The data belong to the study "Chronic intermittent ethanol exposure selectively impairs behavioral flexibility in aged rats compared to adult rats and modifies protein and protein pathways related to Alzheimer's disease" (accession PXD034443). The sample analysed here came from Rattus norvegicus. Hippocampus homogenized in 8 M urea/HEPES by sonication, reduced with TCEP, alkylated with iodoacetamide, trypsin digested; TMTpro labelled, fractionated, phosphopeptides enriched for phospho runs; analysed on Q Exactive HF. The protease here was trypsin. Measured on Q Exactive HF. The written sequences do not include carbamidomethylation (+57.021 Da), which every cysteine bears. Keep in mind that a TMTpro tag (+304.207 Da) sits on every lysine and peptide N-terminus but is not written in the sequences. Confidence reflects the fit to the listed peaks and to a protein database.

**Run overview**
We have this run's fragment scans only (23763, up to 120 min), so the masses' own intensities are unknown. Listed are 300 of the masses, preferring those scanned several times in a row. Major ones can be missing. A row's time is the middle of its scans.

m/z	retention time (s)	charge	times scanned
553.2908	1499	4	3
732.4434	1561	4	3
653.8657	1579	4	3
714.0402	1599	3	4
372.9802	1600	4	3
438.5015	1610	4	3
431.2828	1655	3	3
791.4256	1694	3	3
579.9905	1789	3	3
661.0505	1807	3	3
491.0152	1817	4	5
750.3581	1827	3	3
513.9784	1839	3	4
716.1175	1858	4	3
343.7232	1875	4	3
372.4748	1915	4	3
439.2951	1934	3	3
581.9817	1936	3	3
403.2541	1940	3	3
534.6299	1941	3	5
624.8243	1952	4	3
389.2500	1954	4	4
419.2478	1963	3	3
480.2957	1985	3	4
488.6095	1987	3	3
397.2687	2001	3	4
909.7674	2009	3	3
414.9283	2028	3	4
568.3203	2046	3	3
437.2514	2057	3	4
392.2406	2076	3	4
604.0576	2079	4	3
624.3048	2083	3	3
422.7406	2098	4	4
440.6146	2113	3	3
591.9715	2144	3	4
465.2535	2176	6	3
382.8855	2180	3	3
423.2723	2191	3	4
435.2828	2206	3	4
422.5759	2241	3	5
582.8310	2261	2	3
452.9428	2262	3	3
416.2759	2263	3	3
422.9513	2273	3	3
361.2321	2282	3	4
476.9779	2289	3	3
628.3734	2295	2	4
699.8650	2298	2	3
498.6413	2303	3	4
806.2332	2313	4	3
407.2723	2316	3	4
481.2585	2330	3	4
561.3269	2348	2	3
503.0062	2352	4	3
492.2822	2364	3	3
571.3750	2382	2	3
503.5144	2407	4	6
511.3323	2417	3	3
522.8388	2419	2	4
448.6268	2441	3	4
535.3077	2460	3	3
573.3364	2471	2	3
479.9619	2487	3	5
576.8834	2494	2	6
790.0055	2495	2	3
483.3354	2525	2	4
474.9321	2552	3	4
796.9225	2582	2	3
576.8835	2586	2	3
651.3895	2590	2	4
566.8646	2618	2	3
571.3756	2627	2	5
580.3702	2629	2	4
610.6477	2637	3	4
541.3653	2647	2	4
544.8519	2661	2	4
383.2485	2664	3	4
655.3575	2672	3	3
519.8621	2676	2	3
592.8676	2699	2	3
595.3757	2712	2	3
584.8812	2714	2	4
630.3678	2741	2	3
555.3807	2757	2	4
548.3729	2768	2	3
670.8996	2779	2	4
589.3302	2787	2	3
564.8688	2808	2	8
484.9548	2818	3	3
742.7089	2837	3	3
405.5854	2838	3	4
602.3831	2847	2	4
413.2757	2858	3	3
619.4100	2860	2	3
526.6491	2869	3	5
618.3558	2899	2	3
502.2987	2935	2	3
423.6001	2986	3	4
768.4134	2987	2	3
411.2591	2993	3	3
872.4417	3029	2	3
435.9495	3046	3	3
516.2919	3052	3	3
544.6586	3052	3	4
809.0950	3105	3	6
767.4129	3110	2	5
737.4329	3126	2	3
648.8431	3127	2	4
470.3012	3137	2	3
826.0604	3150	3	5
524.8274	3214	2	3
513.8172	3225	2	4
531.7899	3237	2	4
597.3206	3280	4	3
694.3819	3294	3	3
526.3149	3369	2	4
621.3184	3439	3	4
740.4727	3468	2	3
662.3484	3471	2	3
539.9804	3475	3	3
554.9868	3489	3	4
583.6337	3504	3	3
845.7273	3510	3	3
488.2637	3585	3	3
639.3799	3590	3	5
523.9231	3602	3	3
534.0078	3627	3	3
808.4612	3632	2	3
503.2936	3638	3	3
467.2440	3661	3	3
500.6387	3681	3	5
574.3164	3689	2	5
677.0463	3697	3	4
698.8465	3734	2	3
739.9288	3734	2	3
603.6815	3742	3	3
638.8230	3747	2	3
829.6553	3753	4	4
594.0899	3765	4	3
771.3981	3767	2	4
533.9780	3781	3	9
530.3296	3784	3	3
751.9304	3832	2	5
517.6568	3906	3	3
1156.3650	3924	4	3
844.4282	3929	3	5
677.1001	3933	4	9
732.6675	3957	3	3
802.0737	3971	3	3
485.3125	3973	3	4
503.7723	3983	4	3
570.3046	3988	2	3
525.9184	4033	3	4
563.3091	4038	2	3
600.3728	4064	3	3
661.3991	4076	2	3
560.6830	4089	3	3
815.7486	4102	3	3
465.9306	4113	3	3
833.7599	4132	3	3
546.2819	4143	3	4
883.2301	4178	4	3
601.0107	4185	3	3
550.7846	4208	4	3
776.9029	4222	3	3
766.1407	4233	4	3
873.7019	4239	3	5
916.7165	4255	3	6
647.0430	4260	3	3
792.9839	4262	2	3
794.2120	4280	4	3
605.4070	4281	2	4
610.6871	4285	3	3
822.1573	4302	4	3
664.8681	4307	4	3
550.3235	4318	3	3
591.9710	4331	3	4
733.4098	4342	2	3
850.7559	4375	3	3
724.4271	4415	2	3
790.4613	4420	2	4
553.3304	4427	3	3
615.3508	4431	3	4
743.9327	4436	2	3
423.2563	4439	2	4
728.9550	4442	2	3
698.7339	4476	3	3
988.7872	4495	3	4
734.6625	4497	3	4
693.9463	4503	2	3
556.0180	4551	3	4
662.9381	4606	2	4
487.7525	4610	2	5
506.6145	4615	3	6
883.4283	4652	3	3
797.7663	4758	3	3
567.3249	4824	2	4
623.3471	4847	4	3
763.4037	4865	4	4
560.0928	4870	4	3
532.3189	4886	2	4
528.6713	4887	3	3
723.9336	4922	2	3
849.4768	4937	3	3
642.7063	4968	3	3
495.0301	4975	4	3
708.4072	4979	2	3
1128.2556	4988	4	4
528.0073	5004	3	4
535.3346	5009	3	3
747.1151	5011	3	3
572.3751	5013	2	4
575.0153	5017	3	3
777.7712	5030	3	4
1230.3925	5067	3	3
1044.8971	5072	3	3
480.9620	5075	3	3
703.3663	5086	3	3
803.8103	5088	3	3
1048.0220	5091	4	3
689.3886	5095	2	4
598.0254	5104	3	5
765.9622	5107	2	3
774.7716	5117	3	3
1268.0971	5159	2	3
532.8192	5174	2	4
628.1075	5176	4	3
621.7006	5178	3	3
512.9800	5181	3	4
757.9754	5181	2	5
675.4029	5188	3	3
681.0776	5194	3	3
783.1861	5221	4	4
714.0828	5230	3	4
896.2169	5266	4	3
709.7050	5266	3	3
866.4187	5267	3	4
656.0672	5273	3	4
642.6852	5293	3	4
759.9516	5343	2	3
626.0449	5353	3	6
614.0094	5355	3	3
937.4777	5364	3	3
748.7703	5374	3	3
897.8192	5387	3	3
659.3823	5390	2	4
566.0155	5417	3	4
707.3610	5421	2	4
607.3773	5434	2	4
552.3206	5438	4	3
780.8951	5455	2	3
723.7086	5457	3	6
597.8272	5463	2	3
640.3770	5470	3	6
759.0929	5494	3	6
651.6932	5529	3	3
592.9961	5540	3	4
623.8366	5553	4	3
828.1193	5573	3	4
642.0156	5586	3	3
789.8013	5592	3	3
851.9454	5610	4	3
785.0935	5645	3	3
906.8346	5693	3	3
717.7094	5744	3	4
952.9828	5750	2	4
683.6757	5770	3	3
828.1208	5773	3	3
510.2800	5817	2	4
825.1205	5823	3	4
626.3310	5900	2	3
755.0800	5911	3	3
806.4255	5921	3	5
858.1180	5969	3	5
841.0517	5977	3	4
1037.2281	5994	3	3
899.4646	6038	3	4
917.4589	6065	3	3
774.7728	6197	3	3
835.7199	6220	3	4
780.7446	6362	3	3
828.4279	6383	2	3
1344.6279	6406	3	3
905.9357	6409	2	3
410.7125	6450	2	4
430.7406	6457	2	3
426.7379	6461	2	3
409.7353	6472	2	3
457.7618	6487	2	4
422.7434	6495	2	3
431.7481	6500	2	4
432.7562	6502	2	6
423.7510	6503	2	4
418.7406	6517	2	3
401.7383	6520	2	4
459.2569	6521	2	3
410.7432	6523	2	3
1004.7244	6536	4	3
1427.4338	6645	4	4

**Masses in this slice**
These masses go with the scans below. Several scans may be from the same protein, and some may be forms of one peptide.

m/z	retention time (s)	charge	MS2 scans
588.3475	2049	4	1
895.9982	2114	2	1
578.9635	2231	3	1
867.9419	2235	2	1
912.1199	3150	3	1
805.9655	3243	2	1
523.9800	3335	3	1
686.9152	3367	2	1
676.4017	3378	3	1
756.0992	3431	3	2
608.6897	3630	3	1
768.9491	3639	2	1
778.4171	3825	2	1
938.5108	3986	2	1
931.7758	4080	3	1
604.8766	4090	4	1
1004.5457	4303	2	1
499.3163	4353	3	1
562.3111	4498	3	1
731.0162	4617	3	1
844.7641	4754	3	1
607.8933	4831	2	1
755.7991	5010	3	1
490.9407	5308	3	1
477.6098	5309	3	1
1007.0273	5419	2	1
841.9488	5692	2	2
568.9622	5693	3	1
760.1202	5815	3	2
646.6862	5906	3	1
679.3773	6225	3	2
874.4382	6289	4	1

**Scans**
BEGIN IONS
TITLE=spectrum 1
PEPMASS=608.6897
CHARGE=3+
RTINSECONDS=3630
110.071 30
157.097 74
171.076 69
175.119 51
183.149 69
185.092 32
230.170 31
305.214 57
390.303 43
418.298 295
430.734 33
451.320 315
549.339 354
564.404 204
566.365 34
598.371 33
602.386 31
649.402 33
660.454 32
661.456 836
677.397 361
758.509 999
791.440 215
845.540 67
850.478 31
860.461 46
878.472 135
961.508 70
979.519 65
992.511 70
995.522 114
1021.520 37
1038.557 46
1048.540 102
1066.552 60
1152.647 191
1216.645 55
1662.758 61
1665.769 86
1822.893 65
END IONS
Proposed sequence: LMQNSTSPPLK
Confidence: confident
Source protein: Phospholipid-transporting ATPase (Atp8a1, A6JDA0)
Fragment assignments:
451.320: y1 +K
564.404: y2 +L
661.456: y3 +P
758.509: y4 +P
845.540: y5 +S
418.298: b1 +L
549.339: b2 +M
677.397: b3 +Q
791.440: b4 +N
878.472: b5 +S
979.519: b6 +T
1066.552: b7 +S
860.461: b5-H2O
961.508: b6-H2O
1048.540: b7-H2O
390.303: a1
649.402: a3
850.478: a5
1038.557: a7
157.097: internal SP-CO
185.092: internal SP
305.214: cleaved tag

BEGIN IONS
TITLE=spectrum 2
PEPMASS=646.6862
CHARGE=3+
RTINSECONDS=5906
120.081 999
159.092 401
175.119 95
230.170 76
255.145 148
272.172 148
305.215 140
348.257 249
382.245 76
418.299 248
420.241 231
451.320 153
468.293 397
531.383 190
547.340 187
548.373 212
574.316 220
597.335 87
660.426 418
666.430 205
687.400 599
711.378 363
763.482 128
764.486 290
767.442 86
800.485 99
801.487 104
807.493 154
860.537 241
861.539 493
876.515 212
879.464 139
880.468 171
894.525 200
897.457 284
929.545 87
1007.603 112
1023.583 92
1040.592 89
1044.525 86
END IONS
Proposed sequence: LLEFSFWNEPVPR
Confidence: confident
Source protein: Glioblastoma amplified sequence (Nipsnap2, Q5RK08)
Fragment assignments:
175.119: y1 +R
272.172: y2 +P
468.293: y4 +PV
597.335: y5 +E
711.378: y6 +N
897.457: y7 +W
1044.525: y8 +F
418.299: b1 +L
531.383: b2 +L
660.426: b3 +E
807.493: b4 +F
894.525: b5 +S
255.145: y2-NH3
876.515: b5-H2O
1023.583: b6-H2O
120.081: F immonium
159.092: W immonium
305.215: cleaved tag

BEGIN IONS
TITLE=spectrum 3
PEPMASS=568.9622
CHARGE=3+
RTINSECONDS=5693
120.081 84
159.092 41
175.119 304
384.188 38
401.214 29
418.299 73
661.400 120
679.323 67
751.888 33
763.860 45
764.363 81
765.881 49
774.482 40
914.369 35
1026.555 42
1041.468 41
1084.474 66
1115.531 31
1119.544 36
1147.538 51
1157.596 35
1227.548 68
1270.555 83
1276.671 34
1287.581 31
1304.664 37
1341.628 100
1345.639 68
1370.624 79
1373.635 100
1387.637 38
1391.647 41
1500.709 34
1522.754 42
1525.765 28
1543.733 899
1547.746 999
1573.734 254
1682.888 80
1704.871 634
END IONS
Proposed sequence: LWGLTEMFPER + a sodium ion in place of a proton (+21.982 Da) (site open)
Confidence: probable
Source protein: Mitochondrial import receptor subunit TOM22 homolog (Tomm22, Q75Q41)
Fragment assignments:
175.119: y1 +R
401.214: y3 +PE
679.323: y5 +MF
1287.581: y10
418.299: b1 +L
661.400: b3 +WG
774.482: b4 +L
1026.555: b6 +TE(+21.98)
1157.596: b7 +M
1304.664: b8 +F
384.188: y3-NH3
914.369: y7-NH3
1084.474: y9-NH3
1270.555: y10-NH3
1276.671: a8
1704.871: precursor
120.081: F immonium
159.092: W immonium

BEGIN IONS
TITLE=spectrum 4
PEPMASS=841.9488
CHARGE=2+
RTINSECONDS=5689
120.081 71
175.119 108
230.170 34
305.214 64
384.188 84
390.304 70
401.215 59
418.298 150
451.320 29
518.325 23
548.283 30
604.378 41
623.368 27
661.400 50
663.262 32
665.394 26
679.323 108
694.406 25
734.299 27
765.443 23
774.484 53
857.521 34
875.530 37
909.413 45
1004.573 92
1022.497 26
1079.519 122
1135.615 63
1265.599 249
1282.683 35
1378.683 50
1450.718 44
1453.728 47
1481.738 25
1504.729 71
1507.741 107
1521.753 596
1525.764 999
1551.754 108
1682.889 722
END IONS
Compared with scan 3, the neutral mass is about 21.98 Da lighter. The peaks in common include that scan's b1, b3, b4, y1, y3 and y5. Shifted by that mass: that scan's b6 to 1004.573, b7 to 1135.615, b8 to 1282.683, y10 to 1265.599.
Proposed sequence: LWGLTEMFPER
Confidence: confident
Source protein: Mitochondrial import receptor subunit TOM22 homolog (Tomm22, Q75Q41)
Fragment assignments:
175.119: y1 +R
401.215: y3 +PE
548.283: y4 +F
679.323: y5 +M
909.413: y7 +TE
1022.497: y8 +L
1079.519: y9 +G
1265.599: y10 +W
418.298: b1 +L
604.378: b2 +W
661.400: b3 +G
774.484: b4 +L
875.530: b5 +T
1004.573: b6 +E
1135.615: b7 +M
1282.683: b8 +F
384.188: y3-NH3
857.521: b5-H2O
390.304: a1
1682.889: precursor
120.081: F immonium
305.214: cleaved tag

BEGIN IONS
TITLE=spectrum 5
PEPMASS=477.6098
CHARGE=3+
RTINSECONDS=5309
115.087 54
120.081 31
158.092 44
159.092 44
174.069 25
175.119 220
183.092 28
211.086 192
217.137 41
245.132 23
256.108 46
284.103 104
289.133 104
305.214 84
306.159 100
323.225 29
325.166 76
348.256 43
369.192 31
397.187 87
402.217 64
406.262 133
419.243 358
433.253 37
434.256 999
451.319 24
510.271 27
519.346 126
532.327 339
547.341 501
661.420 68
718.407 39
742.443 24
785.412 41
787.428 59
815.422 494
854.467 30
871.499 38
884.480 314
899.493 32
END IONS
Proposed sequence: ELPS(-18.01)WILMR
Confidence: probable
Source protein: ATP synthase F(0) complex subunit f, mitochondrial (Atp5mf, D3ZAF6)
Fragment assignments:
175.119: y1 +R
306.159: y2 +M
419.243: y3 +L
532.327: y4 +I
718.407: y5 +W
787.428: y6 +S(-18.01)
884.480: y7 +P
434.256: b1 +E
547.341: b2 +L
899.493: b5 +PS(-18.01)W
158.092: y1-NH3
289.133: y2-NH3
402.217: y3-NH3
406.262: a1
519.346: a2
871.499: a5
217.137: internal LM-CO
245.132: internal LM
256.108: internal S(-18.01)W
369.192: internal S(-18.01)WI
159.092: W immonium
305.214: cleaved tag

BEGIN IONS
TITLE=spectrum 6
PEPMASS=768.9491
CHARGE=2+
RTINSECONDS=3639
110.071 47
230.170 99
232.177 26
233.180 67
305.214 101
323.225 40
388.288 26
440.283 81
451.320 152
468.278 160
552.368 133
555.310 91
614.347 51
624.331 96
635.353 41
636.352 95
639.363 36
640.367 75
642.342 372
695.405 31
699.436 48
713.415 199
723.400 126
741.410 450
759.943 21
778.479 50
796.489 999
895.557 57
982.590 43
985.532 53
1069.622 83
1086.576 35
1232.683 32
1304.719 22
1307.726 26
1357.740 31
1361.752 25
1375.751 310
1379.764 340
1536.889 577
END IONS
Proposed sequence: YSSVPFTK
Confidence: confident
Source protein: Exocyst complex component 7 (Exoc7, O54922)
Fragment assignments:
451.320: y1 +K
552.368: y2 +T
699.436: y3 +F
796.489: y4 +P
895.557: y5 +V
982.590: y6 +S
1069.622: y7 +S
468.278: b1 +Y
555.310: b2 +S
642.342: b3 +S
741.410: b4 +V
985.532: b6 +PF
1086.576: b7 +T
778.479: y4-H2O
624.331: b3-H2O
723.400: b4-H2O
440.283: a1
614.347: a3
713.415: a4
759.943: precursor-H2O++
1536.889: precursor
305.214: cleaved tag

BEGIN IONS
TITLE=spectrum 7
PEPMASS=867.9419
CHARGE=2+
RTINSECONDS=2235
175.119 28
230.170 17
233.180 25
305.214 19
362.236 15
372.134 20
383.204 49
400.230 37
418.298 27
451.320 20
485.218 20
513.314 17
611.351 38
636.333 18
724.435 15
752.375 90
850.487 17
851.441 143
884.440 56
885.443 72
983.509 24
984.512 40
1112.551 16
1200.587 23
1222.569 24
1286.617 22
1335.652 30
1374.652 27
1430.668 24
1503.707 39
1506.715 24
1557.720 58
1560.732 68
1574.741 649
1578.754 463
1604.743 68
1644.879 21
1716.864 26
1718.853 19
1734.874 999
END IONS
Proposed sequence: GSSSEVPCNLPQR
Confidence: confident
Source protein: Reticulon-4 receptor (Rtn4r, Q99M75)
Fragment assignments:
175.119: y1 +R
400.230: y3 +PQ
513.314: y4 +L
884.440: y7 +PCN
983.509: y8 +V
1112.551: y9 +E
1286.617: y11 +SS
362.236: b1 +G
752.375: b5
851.441: b6 +V
1222.569: b9 +PCN
1335.652: b10 +L
383.204: y3-NH3
1734.874: precursor
305.214: cleaved tag

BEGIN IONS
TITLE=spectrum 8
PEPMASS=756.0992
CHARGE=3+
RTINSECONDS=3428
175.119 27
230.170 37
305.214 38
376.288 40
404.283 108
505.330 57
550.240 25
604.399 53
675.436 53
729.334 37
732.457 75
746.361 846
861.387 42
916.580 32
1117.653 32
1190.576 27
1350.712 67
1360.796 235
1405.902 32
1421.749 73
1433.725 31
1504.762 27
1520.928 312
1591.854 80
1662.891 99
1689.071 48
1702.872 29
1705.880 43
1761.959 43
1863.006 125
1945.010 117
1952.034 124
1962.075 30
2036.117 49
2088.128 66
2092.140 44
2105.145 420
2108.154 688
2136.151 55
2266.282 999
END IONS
Proposed sequence: VTVAGLAGKDPVQCSR
Confidence: confident
Source protein: Parkinson disease protein 7 homolog (Park7, O88767)
Fragment assignments:
175.119: y1 +R
550.240: y4 +QCS
746.361: y6 +PV
861.387: y7 +D
1350.712: y9 +GK
1421.749: y10 +A
1591.854: y12 +GL
1662.891: y13 +A
1761.959: y14 +V
1863.006: y15 +T
404.283: b1 +V
505.330: b2 +T
604.399: b3 +V
675.436: b4 +A
732.457: b5 +G
916.580: b7 +LA
1405.902: b9 +GK
1520.928: b10 +D
729.334: y6-NH3
376.288: a1
2266.282: precursor
305.214: cleaved tag

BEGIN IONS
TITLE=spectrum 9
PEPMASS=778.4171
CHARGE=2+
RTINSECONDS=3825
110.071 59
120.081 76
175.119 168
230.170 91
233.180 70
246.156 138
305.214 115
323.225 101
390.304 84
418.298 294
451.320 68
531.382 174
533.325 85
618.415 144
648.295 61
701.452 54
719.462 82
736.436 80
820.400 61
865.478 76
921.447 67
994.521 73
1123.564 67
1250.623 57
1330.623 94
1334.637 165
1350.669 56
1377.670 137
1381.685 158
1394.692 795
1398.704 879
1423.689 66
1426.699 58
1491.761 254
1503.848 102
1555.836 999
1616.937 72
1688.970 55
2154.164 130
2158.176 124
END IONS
Proposed sequence: QEEETLSFIR
Confidence: probable
Source protein: Exocyst complex component 7 (Exoc7, O54922)
Fragment assignments:
175.119: y1 +R
736.436: y6
865.478: y7 +E
994.521: y8 +E
1123.564: y9 +E
820.400: b4
921.447: b5 +T
1250.623: b8-H2O
1555.836: precursor
120.081: F immonium
305.214: cleaved tag

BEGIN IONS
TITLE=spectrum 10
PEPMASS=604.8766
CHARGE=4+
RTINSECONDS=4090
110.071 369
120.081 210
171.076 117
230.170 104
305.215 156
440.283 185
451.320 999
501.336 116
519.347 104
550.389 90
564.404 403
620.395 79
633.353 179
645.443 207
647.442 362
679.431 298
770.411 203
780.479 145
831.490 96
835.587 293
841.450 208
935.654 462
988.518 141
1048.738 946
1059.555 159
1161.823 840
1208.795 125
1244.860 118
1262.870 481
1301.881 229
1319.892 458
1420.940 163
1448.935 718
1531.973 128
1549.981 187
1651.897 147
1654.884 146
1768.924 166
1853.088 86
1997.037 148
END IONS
Proposed sequence: KVVLLTGETSTDLK
Confidence: confident
Source protein: U5 small nuclear ribonucleoprotein 200 kDa helicase (Snrnp200, F1LNJ2)
Fragment assignments:
451.320: y1 +K
564.404: y2 +L
679.431: y3 +D
780.479: y4 +T
935.654: b3 +KVV
1048.738: b4 +L
1161.823: b5 +L
1262.870: b6 +T
1319.892: b7 +G
1448.935: b8 +E
1549.981: b9 +T
1853.088: b12 +STD
831.490: y13-H2O++
1244.860: b6-H2O
1301.881: b7-H2O
1531.973: b9-H2O
1420.940: a8
305.215: cleaved tag

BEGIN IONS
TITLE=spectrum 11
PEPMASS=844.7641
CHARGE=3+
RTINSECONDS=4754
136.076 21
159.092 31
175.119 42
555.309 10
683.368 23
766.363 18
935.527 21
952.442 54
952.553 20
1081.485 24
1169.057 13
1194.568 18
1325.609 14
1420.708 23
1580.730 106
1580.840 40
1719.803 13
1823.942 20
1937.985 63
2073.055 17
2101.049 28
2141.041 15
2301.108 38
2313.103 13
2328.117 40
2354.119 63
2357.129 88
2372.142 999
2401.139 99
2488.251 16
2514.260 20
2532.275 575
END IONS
Proposed sequence: SYQLRPGTMIEWGNYWAR
Confidence: confident
Source protein: Glioblastoma amplified sequence (Nipsnap2, Q5RK08)
Fragment assignments:
175.119: y1 +R
766.363: y6
952.442: y7 +W
1081.485: y8 +E
1194.568: y9 +I
1325.609: y10 +M
1580.730: y13 +PGT
2141.041: y17
555.309: b2 +SY
683.368: b3 +Q
952.553: b5 +LR
1580.840: b11
1823.942: b13 +WG
1937.985: b14 +N
2101.049: b15 +Y
1719.803: y14-NH3
935.527: b5-NH3
2073.055: a15
2532.275: precursor
136.076: Y immonium
159.092: W immonium

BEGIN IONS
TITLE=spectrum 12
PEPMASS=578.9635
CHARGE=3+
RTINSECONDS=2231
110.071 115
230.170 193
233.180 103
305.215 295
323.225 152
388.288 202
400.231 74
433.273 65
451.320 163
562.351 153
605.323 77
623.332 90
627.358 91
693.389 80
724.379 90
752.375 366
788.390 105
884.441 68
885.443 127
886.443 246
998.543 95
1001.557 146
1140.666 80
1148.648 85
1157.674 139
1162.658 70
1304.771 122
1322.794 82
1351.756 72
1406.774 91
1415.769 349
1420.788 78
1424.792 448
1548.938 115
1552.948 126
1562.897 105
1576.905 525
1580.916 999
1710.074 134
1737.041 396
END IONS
The same neutral mass as scan 7, at another charge and at about the same time. Shared peaks include that scan's b5, y3 and y7.
Proposed sequence: GSSSEVPCNLPQR
Confidence: probable
Source protein: Reticulon-4 receptor (Rtn4r, Q99M75)
Fragment assignments:
400.231: y3 +PQR
627.358: y5 +NL
884.441: y7 +PC
623.332: b4
752.375: b5 +E
605.323: b4-H2O
724.379: a5
305.215: cleaved tag

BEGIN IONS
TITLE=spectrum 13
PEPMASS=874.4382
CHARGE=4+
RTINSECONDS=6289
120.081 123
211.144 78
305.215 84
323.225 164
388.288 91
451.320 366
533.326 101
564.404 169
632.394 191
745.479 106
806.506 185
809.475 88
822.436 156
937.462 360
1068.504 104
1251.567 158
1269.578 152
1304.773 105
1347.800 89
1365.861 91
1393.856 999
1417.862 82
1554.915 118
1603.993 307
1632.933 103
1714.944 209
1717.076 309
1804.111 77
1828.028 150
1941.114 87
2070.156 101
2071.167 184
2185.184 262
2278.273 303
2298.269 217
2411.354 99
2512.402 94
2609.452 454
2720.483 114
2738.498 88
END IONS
Proposed sequence: DASLMDMNSFSPMMPTSPLSMINQIK
Confidence: probable
Source protein: Sorting nexin 7 (Snx7, F7EXP7)
Fragment assignments:
451.320: y1 +K
564.404: y2 +I
806.506: y4 +NQ
1347.800: y9
1632.933: y12 +PTS
822.436: b5
937.462: b6 +D
1068.504: b7 +M
1269.578: b9 +NS
1251.567: b9-H2O
120.081: F immonium
305.215: cleaved tag

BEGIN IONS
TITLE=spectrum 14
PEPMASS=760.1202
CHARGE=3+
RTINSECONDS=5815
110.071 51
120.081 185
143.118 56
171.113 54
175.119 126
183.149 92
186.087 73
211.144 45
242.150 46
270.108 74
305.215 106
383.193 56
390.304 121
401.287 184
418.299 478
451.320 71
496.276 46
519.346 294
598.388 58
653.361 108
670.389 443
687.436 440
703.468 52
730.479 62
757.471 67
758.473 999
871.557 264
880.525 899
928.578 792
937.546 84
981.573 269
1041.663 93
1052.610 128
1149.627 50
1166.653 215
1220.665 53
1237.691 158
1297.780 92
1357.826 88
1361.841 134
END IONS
Proposed sequence: LTPAAIGIANATPIPGDLLR
Confidence: confident
Source protein: non-specific serine/threonine protein kinase (Ttbk2, A0A8I6AER0)
Fragment assignments:
175.119: y1 +R
401.287: y3 +LL
670.389: y6 +PGD
880.525: y8 +PI
981.573: y9 +T
1052.610: y10 +A
1166.653: y11 +N
1237.691: y12 +A
418.299: b1 +L
519.346: b2 +T
687.436: b4 +PA
758.473: b5 +A
871.557: b6 +I
928.578: b7 +G
1041.663: b8 +I
1297.780: b11 +ANA
653.361: y6-NH3
1149.627: y11-NH3
1220.665: y12-NH3
598.388: b3-H2O
390.304: a1
730.479: a5
143.118: internal IG-CO
171.113: internal IG
183.149: internal PI-CO
186.087: internal AN
211.144: internal PI
242.150: internal AIG
270.108: internal PGD
383.193: internal IPGD
496.276: internal PGDLL
305.215: cleaved tag

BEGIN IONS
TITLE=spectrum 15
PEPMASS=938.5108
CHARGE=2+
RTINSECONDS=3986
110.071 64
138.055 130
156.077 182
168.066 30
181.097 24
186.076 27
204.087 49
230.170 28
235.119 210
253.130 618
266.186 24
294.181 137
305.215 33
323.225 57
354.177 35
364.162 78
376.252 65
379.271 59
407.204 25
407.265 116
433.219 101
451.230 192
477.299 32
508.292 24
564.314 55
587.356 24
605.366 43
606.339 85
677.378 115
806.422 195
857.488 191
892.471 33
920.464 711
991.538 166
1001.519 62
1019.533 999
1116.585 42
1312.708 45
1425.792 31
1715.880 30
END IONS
Proposed sequence: ATEAENVPPVIPTPH
Confidence: confident
Source protein: AP-3 complex subunit mu-2 (Ap3m2, P53678)
Fragment assignments:
156.077: y1 +H
253.130: y2 +P
354.177: y3 +T
451.230: y4 +P
564.314: y5 +I
857.488: y8 +PPV
376.252: b1 +A
477.299: b2 +T
606.339: b3 +E
677.378: b4 +A
806.422: b5 +E
920.464: b6 +N
1019.533: b7 +V
1116.585: b8 +P
1312.708: b10 +PV
1425.792: b11 +I
235.119: y2-H2O
433.219: y4-H2O
1001.519: b7-H2O
892.471: a6
991.538: a7
294.181: internal VPP
407.265: internal PPVI
605.366: internal PPVIPT
110.071: H immonium
305.215: cleaved tag

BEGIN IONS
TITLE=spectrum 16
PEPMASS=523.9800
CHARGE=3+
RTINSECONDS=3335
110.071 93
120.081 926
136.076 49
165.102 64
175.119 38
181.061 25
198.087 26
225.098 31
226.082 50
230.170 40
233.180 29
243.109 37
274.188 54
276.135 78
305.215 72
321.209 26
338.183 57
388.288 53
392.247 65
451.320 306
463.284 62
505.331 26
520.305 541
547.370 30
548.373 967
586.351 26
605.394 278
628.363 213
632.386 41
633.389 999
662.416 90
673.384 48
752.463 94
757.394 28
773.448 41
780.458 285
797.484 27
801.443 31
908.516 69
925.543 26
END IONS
Proposed sequence: SAGLFQNPK
Confidence: confident
Source protein: Copper chaperone for superoxide dismutase (Ccs, Q9JK72)
Fragment assignments:
451.320: y1 +K
548.373: y2 +P
662.416: y3 +N
392.247: b1 +S
463.284: b2 +A
520.305: b3 +G
633.389: b4 +L
780.458: b5 +F
908.516: b6 +Q
773.448: y4-NH3
605.394: a4
752.463: a5
243.109: internal QN
276.135: internal FQ
120.081: F immonium
305.215: cleaved tag

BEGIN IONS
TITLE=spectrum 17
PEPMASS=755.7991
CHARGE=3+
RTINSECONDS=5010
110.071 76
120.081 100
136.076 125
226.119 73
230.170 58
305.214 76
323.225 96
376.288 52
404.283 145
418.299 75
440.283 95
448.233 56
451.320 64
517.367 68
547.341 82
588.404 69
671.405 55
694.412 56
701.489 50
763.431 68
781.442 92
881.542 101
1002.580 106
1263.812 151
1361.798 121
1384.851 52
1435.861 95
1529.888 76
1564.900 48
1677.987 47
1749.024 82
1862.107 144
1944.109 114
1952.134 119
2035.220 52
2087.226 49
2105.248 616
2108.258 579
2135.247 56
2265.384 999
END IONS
Proposed sequence: VIALEGDIIRPIGYK
Confidence: confident
Source protein: Mitochondrial inner membrane protease subunit (Immp2l, A0ABK0L1N8)
Fragment assignments:
451.320: y1 +K
671.405: y3 +GY
881.542: y5 +PI
1263.812: y8 +IIR
1435.861: y10 +GD
1564.900: y11 +E
1677.987: y12 +L
1749.024: y13 +A
1862.107: y14 +I
404.283: b1 +V
517.367: b2 +I
588.404: b3 +A
701.489: b4 +L
1002.580: b7 +EGD
1384.851: b10 +IIR
376.288: a1
2265.384: precursor
136.076: Y immonium
305.214: cleaved tag

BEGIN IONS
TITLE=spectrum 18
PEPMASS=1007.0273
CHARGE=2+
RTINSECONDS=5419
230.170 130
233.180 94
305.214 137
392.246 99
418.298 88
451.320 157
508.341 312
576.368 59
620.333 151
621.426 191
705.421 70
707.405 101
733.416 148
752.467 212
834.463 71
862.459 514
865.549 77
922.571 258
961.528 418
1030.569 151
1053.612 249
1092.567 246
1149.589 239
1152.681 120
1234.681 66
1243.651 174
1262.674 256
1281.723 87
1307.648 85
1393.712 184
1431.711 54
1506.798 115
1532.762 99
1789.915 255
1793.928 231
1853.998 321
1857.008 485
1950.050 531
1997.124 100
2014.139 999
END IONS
Proposed sequence: LTGMPDLTLSFM(+15.99)NPR
Confidence: possible
Source protein: AP-3 complex subunit mu-2 (Ap3m2, P53678), if the peptide is right
Fragment assignments:
418.298: b1 +L
576.368: b3 +TG
707.405: b4 +M
1030.569: y9-CH4SO
305.214: cleaved tag

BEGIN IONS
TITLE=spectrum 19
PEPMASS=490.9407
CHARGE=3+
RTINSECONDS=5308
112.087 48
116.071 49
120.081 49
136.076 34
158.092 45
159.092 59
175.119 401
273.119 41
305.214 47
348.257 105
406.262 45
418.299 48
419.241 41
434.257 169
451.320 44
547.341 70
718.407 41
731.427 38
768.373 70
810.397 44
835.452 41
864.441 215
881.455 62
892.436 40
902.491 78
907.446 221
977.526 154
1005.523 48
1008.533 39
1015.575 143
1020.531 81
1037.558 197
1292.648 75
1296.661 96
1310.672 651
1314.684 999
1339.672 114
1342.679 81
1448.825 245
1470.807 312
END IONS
Relative to scan 5, the neutral mass is about 39.99 Da heavier. Shared peaks include that scan's y1, y3 and y5.
Proposed sequence: ELPSWILMR and a sodium ion in place of a proton (+21.982 Da), position not fixed by the fragments
Confidence: probable
Source protein: ATP synthase F(0) complex subunit f, mitochondrial (Atp5mf, D3ZAF6)
Fragment assignments:
175.119: y1 +R
419.241: y3 +LM
718.407: y5 +WI
902.491: y7 +PS
1015.575: y8 +L
158.092: y1-NH3
1470.807: precursor
112.087: R-NH3 immonium
159.092: W immonium
305.214: cleaved tag

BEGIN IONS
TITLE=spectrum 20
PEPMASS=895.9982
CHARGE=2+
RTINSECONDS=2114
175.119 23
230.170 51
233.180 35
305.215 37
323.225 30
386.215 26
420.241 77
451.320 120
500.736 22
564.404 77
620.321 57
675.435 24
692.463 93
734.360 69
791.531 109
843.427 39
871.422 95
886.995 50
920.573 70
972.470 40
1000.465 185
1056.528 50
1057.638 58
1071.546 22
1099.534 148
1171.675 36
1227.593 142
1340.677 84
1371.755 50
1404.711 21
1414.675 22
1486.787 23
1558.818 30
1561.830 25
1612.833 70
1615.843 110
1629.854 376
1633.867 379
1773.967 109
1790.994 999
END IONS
Proposed sequence: DAENHEVQLK
Confidence: confident
Source protein: Nuclear migration protein nudC (Nudc, Q63525)
Fragment assignments:
451.320: y1 +K
564.404: y2 +L
692.463: y3 +Q
791.531: y4 +V
920.573: y5 +E
1057.638: y6 +H
1171.675: y7 +N
1371.755: y9 +AE
420.241: b1 +D
620.321: b3 +AE
734.360: b4 +N
871.422: b5 +H
1000.465: b6 +E
500.736: b6++
1099.534: b7 +V
1227.593: b8 +Q
1340.677: b9 +L
675.435: y3-NH3
843.427: a5
972.470: a6
1071.546: a7
886.995: precursor-H2O++
1790.994: precursor
305.215: cleaved tag

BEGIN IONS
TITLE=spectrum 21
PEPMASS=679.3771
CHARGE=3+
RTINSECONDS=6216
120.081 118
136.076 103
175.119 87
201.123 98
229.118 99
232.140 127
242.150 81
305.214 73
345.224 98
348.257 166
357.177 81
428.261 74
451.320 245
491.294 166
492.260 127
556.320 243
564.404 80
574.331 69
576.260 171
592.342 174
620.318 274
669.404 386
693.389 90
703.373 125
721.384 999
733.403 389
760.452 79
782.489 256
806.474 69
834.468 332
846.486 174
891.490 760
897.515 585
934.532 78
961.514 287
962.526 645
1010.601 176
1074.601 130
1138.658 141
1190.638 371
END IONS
Proposed sequence: WTELGALDILQM(+15.99)LGR
Confidence: confident
Source protein: U5 small nuclear ribonucleoprotein 200 kDa helicase (Snrnp200, F1LNJ2)
Fragment assignments:
175.119: y1 +R
232.140: y2 +G
345.224: y3 +L
492.260: y4 +M(+15.99)
620.318: y5 +Q
733.403: y6 +L
846.486: y7 +I
961.514: y8 +D
1074.601: y9 +L
491.294: b1 +W
592.342: b2 +T
721.384: b3 +E
834.468: b4 +L
891.490: b5 +G
962.526: b6 +A
1190.638: b8 +LD
428.261: y4-CH4SO
556.320: y5-CH4SO
669.404: y6-CH4SO
782.489: y7-CH4SO
897.515: y8-CH4SO
1010.601: y9-CH4SO
1138.658: y11-CH4SO
574.331: b2-H2O
703.373: b3-H2O
693.389: a3
806.474: a4
934.532: a6
201.123: internal LD-CO
229.118: internal LD
242.150: internal LQ
357.177: internal GALD
305.214: cleaved tag

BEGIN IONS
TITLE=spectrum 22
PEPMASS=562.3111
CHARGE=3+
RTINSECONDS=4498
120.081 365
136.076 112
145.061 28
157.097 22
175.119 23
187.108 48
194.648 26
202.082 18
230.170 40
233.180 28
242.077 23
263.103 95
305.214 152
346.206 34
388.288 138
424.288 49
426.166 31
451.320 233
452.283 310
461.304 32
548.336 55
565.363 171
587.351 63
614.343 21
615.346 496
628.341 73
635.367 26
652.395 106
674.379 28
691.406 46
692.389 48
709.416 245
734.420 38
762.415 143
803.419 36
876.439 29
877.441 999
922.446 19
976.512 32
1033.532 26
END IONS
Proposed sequence: FYFDVGSNK
Confidence: confident
Source protein: Purine-rich element-binding protein gamma (Purg, A6IVT5)
Fragment assignments:
451.320: y1 +K
565.363: y2 +N
652.395: y3 +S
709.416: y4 +G
452.283: b1 +F
615.346: b2 +Y
762.415: b3 +F
877.441: b4 +D
976.512: b5 +V
1033.532: b6 +G
548.336: y2-NH3
635.367: y3-NH3
691.406: y4-H2O
692.389: y4-NH3
346.206: y4-H2O++
424.288: a1
587.351: a2
734.420: a3
145.061: internal GS
157.097: internal VG
202.082: internal SN
263.103: internal FD
426.166: internal YFD
120.081: F immonium
136.076: Y immonium
305.214: cleaved tag

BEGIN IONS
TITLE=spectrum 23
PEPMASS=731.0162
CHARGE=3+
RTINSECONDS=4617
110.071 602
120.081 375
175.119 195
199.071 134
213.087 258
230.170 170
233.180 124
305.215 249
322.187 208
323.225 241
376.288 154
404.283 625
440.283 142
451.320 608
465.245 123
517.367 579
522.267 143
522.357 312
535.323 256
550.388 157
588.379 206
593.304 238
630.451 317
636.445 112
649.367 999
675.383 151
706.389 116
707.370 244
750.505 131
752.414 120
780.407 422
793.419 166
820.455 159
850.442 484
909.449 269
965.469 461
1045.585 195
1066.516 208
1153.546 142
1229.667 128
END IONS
Proposed sequence: VMNMEESTN(+0.98)GSLAAEFR
Confidence: confident
Source protein: Signal transducer and activator of transcription 1 (Stat1, A0A0G2JX93)
Fragment assignments:
175.119: y1 +R
322.187: y2 +F
522.267: y4 +AE
593.304: y5 +A
706.389: y6 +L
793.419: y7 +S
850.442: y8 +G
965.469: y9 +N(+0.98)
1066.516: y10 +T
1153.546: y11 +S
404.283: b1 +V
535.323: b2 +M
649.367: b3 +N
780.407: b4 +M
909.449: b5 +E
376.288: a1
752.414: a4
120.081: F immonium
305.215: cleaved tag

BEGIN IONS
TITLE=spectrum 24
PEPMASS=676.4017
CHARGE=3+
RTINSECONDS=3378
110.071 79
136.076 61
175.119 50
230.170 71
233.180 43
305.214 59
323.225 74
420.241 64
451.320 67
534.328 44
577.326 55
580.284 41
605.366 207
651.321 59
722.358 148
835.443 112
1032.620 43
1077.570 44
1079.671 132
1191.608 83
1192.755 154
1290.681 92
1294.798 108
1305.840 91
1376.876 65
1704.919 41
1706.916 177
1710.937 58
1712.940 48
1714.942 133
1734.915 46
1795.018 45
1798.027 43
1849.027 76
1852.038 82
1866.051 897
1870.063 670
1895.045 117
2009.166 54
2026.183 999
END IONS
Proposed sequence: KVNELIAAGQYGR
Confidence: confident
Source protein: Large ribosomal subunit protein bL21m (Mrpl21, A0A8I5ZYV7)
Fragment assignments:
175.119: y1 +R
580.284: y5
651.321: y6 +A
722.358: y7 +A
835.443: y8 +I
1077.570: y10 +EL
1191.608: y11 +N
1290.681: y12 +V
1079.671: b4
1192.755: b5 +L
1305.840: b6 +I
1376.876: b7 +A
136.076: Y immonium
305.214: cleaved tag

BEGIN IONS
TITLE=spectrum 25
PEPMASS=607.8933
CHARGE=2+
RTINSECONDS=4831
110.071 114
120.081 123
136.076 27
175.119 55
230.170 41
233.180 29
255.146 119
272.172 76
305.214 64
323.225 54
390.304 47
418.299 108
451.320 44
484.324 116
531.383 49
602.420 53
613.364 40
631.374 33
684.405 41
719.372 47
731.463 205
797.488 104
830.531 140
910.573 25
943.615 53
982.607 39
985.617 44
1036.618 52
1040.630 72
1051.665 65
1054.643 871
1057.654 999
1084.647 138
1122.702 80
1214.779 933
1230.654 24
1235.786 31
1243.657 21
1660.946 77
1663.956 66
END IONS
Proposed sequence: ILAEVLPR
Confidence: confident
Source protein: Aldehyde dehydrogenase family 3 member B1 (Aldh3b1, Q5XI42)
Fragment assignments:
175.119: y1 +R
272.172: y2 +P
484.324: y4 +VL
613.364: y5 +E
684.405: y6 +A
797.488: y7 +L
418.299: b1 +I
531.383: b2 +L
602.420: b3 +A
731.463: b4 +E
830.531: b5 +V
943.615: b6 +L
255.146: y2-NH3
390.304: a1
1214.779: precursor
305.214: cleaved tag

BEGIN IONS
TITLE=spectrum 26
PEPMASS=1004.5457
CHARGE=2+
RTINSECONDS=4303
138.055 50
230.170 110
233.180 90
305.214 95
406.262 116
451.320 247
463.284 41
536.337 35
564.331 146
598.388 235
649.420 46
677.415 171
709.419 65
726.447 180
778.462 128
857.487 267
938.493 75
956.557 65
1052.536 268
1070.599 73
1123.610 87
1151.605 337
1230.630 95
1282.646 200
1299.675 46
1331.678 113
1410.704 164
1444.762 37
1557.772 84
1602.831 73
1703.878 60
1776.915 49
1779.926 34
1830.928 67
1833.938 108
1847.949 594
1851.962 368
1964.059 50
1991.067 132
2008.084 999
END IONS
Proposed sequence: TGTLTCNVMQFK
Confidence: confident
Source protein: Phospholipid-transporting ATPase (Atp8a1, A6JDA0)
Fragment assignments:
451.320: y1 +K
598.388: y2 +F
726.447: y3 +Q
857.487: y4 +M
956.557: y5 +V
1070.599: y6 +N
1230.630: y7 +C
1331.678: y8 +T
1444.762: y9 +L
1602.831: y11 +GT
406.262: b1 +T
463.284: b2 +G
564.331: b3 +T
677.415: b4 +L
778.462: b5 +T
938.493: b6 +C
1052.536: b7 +N
1151.605: b8 +V
1282.646: b9 +M
1410.704: b10 +Q
1557.772: b11 +F
709.419: y3-NH3
536.337: a3
649.420: a4
1123.610: a8
2008.084: precursor
305.214: cleaved tag

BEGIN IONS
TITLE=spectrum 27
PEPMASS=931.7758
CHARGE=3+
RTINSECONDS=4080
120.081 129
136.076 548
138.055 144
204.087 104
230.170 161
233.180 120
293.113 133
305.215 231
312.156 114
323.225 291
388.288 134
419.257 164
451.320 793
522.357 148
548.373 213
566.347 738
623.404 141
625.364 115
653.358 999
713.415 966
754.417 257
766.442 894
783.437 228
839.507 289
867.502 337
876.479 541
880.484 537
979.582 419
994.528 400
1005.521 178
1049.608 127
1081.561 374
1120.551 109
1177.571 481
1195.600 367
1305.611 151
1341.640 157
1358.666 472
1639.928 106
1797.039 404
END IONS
Proposed sequence: NAYLNNSNYEEGDEYFDK
Confidence: confident
Source protein: RCG27287, isoform CRA_a (Slc12a6, A6HP46)
Fragment assignments:
451.320: y1 +K
566.347: y2 +D
713.415: y3 +F
876.479: y4 +Y
1005.521: y5 +E
1120.551: y6 +D
1177.571: y7 +G
419.257: b1 +N
653.358: b3 +AY
766.442: b4 +L
880.484: b5 +N
994.528: b6 +N
1081.561: b7 +S
1195.600: b8 +N
1358.666: b9 +Y
1341.640: b9-NH3
625.364: a3
293.113: internal YE
120.081: F immonium
136.076: Y immonium
305.215: cleaved tag

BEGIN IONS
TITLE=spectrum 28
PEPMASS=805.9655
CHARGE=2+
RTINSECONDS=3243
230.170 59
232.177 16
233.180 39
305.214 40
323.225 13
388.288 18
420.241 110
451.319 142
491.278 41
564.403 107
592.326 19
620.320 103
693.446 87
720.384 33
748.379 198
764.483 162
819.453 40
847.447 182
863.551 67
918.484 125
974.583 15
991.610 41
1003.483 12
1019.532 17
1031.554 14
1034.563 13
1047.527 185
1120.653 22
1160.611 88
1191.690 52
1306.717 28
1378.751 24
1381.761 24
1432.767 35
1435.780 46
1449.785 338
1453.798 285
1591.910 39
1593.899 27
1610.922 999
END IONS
Proposed sequence: DAEQVAELK
Confidence: confident
Source protein: General vesicular transport factor p115 (Uso1, P41542)
Fragment assignments:
451.319: y1 +K
564.403: y2 +L
693.446: y3 +E
764.483: y4 +A
863.551: y5 +V
991.610: y6 +Q
1120.653: y7 +E
1191.690: y8 +A
420.241: b1 +D
491.278: b2 +A
620.320: b3 +E
748.379: b4 +Q
847.447: b5 +V
918.484: b6 +A
1047.527: b7 +E
1160.611: b8 +L
974.583: y6-NH3
592.326: a3
720.384: a4
819.453: a5
1019.532: a7
1610.922: precursor
305.214: cleaved tag

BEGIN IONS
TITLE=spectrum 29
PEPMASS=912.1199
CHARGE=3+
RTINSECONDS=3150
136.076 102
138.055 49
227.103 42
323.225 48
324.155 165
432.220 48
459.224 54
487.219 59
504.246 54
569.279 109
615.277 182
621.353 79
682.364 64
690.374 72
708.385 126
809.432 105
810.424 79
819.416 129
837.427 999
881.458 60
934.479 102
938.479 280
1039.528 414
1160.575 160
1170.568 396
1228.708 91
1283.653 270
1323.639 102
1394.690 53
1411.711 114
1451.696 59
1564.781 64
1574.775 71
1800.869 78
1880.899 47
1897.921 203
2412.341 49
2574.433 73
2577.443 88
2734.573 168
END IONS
Proposed sequence: NTTSEPPEYQLMTGAQIHQER
Confidence: confident
Source protein: Translation initiation factor IF-3, mitochondrial (Mtif3, B0BNE9)
Fragment assignments:
432.220: y3 +QER
569.279: y4 +H
682.364: y5 +I
810.424: y6 +Q
881.458: y7 +A
938.479: y8 +G
1039.528: y9 +T
1170.568: y10 +M
1283.653: y11 +L
1411.711: y12 +Q
1574.775: y13 +Y
1800.869: y15 +PE
1897.921: y16 +P
621.353: b3 +NTT
708.385: b4 +S
837.427: b5 +E
934.479: b6 +P
1160.575: b8 +PE
1323.639: b9 +Y
1451.696: b10 +Q
1564.781: b11 +L
1394.690: y12-NH3
1880.899: y16-NH3
690.374: b4-H2O
819.416: b5-H2O
809.432: a5
227.103: internal EP
324.155: internal EPP
487.219: internal PPEY
615.277: internal PPEYQ
136.076: Y immonium

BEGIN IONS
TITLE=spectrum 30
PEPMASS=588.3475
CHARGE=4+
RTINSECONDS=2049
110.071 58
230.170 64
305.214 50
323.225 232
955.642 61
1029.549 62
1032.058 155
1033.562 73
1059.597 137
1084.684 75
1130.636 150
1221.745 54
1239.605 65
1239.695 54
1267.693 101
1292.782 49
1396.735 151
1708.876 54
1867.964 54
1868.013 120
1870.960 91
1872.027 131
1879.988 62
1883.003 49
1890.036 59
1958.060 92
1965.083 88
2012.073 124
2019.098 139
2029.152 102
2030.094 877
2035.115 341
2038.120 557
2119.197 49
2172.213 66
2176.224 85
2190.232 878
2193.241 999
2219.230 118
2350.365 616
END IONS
Proposed sequence: none found

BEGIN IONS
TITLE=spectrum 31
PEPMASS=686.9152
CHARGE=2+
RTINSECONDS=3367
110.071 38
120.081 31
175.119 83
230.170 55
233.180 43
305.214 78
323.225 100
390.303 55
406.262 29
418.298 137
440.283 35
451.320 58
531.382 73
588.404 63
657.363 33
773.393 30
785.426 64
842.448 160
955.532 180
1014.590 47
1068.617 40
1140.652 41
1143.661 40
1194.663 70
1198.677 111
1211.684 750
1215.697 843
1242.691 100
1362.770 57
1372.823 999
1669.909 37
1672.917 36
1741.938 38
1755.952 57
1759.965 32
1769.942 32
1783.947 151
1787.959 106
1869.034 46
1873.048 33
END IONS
Proposed sequence: LLGPANSGIAR
Confidence: confident
Source protein: Nucleoside diphosphate kinase homolog 7 (Nme7, Q9QXL7)
Fragment assignments:
175.119: y1 +R
785.426: y8
842.448: y9 +G
955.532: y10 +L
418.298: b1 +L
531.382: b2 +L
588.404: b3 +G
1014.590: b8
390.303: a1
1372.823: precursor
305.214: cleaved tag

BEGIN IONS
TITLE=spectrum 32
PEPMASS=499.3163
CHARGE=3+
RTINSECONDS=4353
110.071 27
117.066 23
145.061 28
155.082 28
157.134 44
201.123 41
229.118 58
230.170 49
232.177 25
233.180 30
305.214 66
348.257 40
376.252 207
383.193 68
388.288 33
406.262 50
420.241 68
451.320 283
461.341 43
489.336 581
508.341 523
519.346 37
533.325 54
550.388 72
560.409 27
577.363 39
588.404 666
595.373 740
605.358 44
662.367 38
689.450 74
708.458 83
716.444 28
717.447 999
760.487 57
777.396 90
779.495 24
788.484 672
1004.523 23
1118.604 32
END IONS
Proposed sequence: AIVEALSGK
Confidence: confident
Source protein: Parkinson disease protein 7 homolog (Park7, O88767)
Fragment assignments:
451.320: y1 +K
508.341: y2 +G
595.373: y3 +S
708.458: y4 +L
779.495: y5 +A
376.252: b1 +A
489.336: b2 +I
588.404: b3 +V
717.447: b4 +E
788.484: b5 +A
577.363: y3-H2O
348.257: a1
461.341: a2
560.409: a3
689.450: a4
760.487: a5
117.066: internal SG-CO
145.061: internal SG
201.123: internal LS
229.118: internal VE
305.214: cleaved tag

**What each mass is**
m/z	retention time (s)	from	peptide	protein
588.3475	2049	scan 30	unassigned	-
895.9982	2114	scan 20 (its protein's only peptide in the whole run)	DAENHEVQLK	Nudc (rests on one peptide)
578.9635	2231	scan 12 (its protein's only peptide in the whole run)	GSSSEVPCNLPQR	Rtn4r (rests on one peptide)
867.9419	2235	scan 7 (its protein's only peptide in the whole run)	GSSSEVPCNLPQR	Rtn4r (rests on one peptide)
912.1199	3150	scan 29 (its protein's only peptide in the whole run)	NTTSEPPEYQLMTGAQIHQER	Mtif3 (rests on one peptide)
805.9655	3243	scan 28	DAEQVAELK	Uso1
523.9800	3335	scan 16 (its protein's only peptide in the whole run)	SAGLFQNPK	Ccs (rests on one peptide)
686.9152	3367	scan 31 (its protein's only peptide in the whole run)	LLGPANSGIAR	Nme7 (rests on one peptide)
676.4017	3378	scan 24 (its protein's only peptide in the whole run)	KVNELIAAGQYGR	Mrpl21 (rests on one peptide)
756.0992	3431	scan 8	VTVAGLAGKDPVQCSR	Park7
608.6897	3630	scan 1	LMQNSTSPPLK	Atp8a1
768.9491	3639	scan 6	YSSVPFTK	Exoc7
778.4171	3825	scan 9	QEEETLSFIR	Exoc7
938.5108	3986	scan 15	ATEAENVPPVIPTPH	Ap3m2
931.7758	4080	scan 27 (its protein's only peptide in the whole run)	NAYLNNSNYEEGDEYFDK	Slc12a6 (rests on one peptide)
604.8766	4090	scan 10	KVVLLTGETSTDLK	Snrnp200
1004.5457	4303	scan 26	TGTLTCNVMQFK	Atp8a1
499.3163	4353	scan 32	AIVEALSGK	Park7
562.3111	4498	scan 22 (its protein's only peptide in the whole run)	FYFDVGSNK	Purg (rests on one peptide)
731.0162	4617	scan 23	VMNMEESTN(+0.98)GSLAAEFR	Stat1
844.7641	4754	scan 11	SYQLRPGTMIEWGNYWAR	Nipsnap2
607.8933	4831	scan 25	ILAEVLPR	Aldh3b1
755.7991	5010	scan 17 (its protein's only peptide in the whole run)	VIALEGDIIRPIGYK	Immp2l (rests on one peptide)
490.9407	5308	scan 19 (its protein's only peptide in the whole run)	ELPSWILMR with a sodium ion in place of a proton (+21.982 Da) (unlocalised)	Atp5mf (rests on one peptide)
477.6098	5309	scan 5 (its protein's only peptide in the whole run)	ELPS(-18.01)WILMR	Atp5mf (rests on one peptide)
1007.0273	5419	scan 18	LTGMPDLTLSFM(+15.99)NPR (uncertain)	Ap3m2, if the peptide is right
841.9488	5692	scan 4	LWGLTEMFPER	Tomm22
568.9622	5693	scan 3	LWGLTEMFPER with a sodium ion in place of a proton (+21.982 Da) (unlocalised)	Tomm22
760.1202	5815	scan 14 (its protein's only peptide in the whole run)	LTPAAIGIANATPIPGDLLR	Ttbk2 (rests on one peptide)
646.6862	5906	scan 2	LLEFSFWNEPVPR	Nipsnap2
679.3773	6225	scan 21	WTELGALDILQM(+15.99)LGR	Snrnp200
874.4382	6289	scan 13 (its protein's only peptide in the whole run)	DASLMDMNSFSPMMPTSPLSMINQIK	Snx7 (rests on one peptide)

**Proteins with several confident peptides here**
- Scans 1 and 26: 2 peptides of Phospholipid-transporting ATPase (Atp8a1, A6JDA0). These scans cover residues 276-286 and 411-422 of its 1088 residues.
- Scans 2 and 11: 2 peptides of Glioblastoma amplified sequence (Nipsnap2, Q5RK08). These scans cover residues 164-176 and 186-203 of its 281 residues.
- Scans 6 and 9: 2 peptides of Exocyst complex component 7 (Exoc7, O54922). These scans cover residues 20-29 and 621-628 of its 653 residues.
- Scans 8 and 32: 2 peptides of Parkinson disease protein 7 homolog (Park7, O88767). These scans cover residues 33-48 and 167-175 of its 189 residues.
- Scans 10 and 21: 2 peptides of U5 small nuclear ribonucleoprotein 200 kDa helicase (Snrnp200, F1LNJ2). These scans cover residues 841-855 and 1407-1420 of its 2139 residues.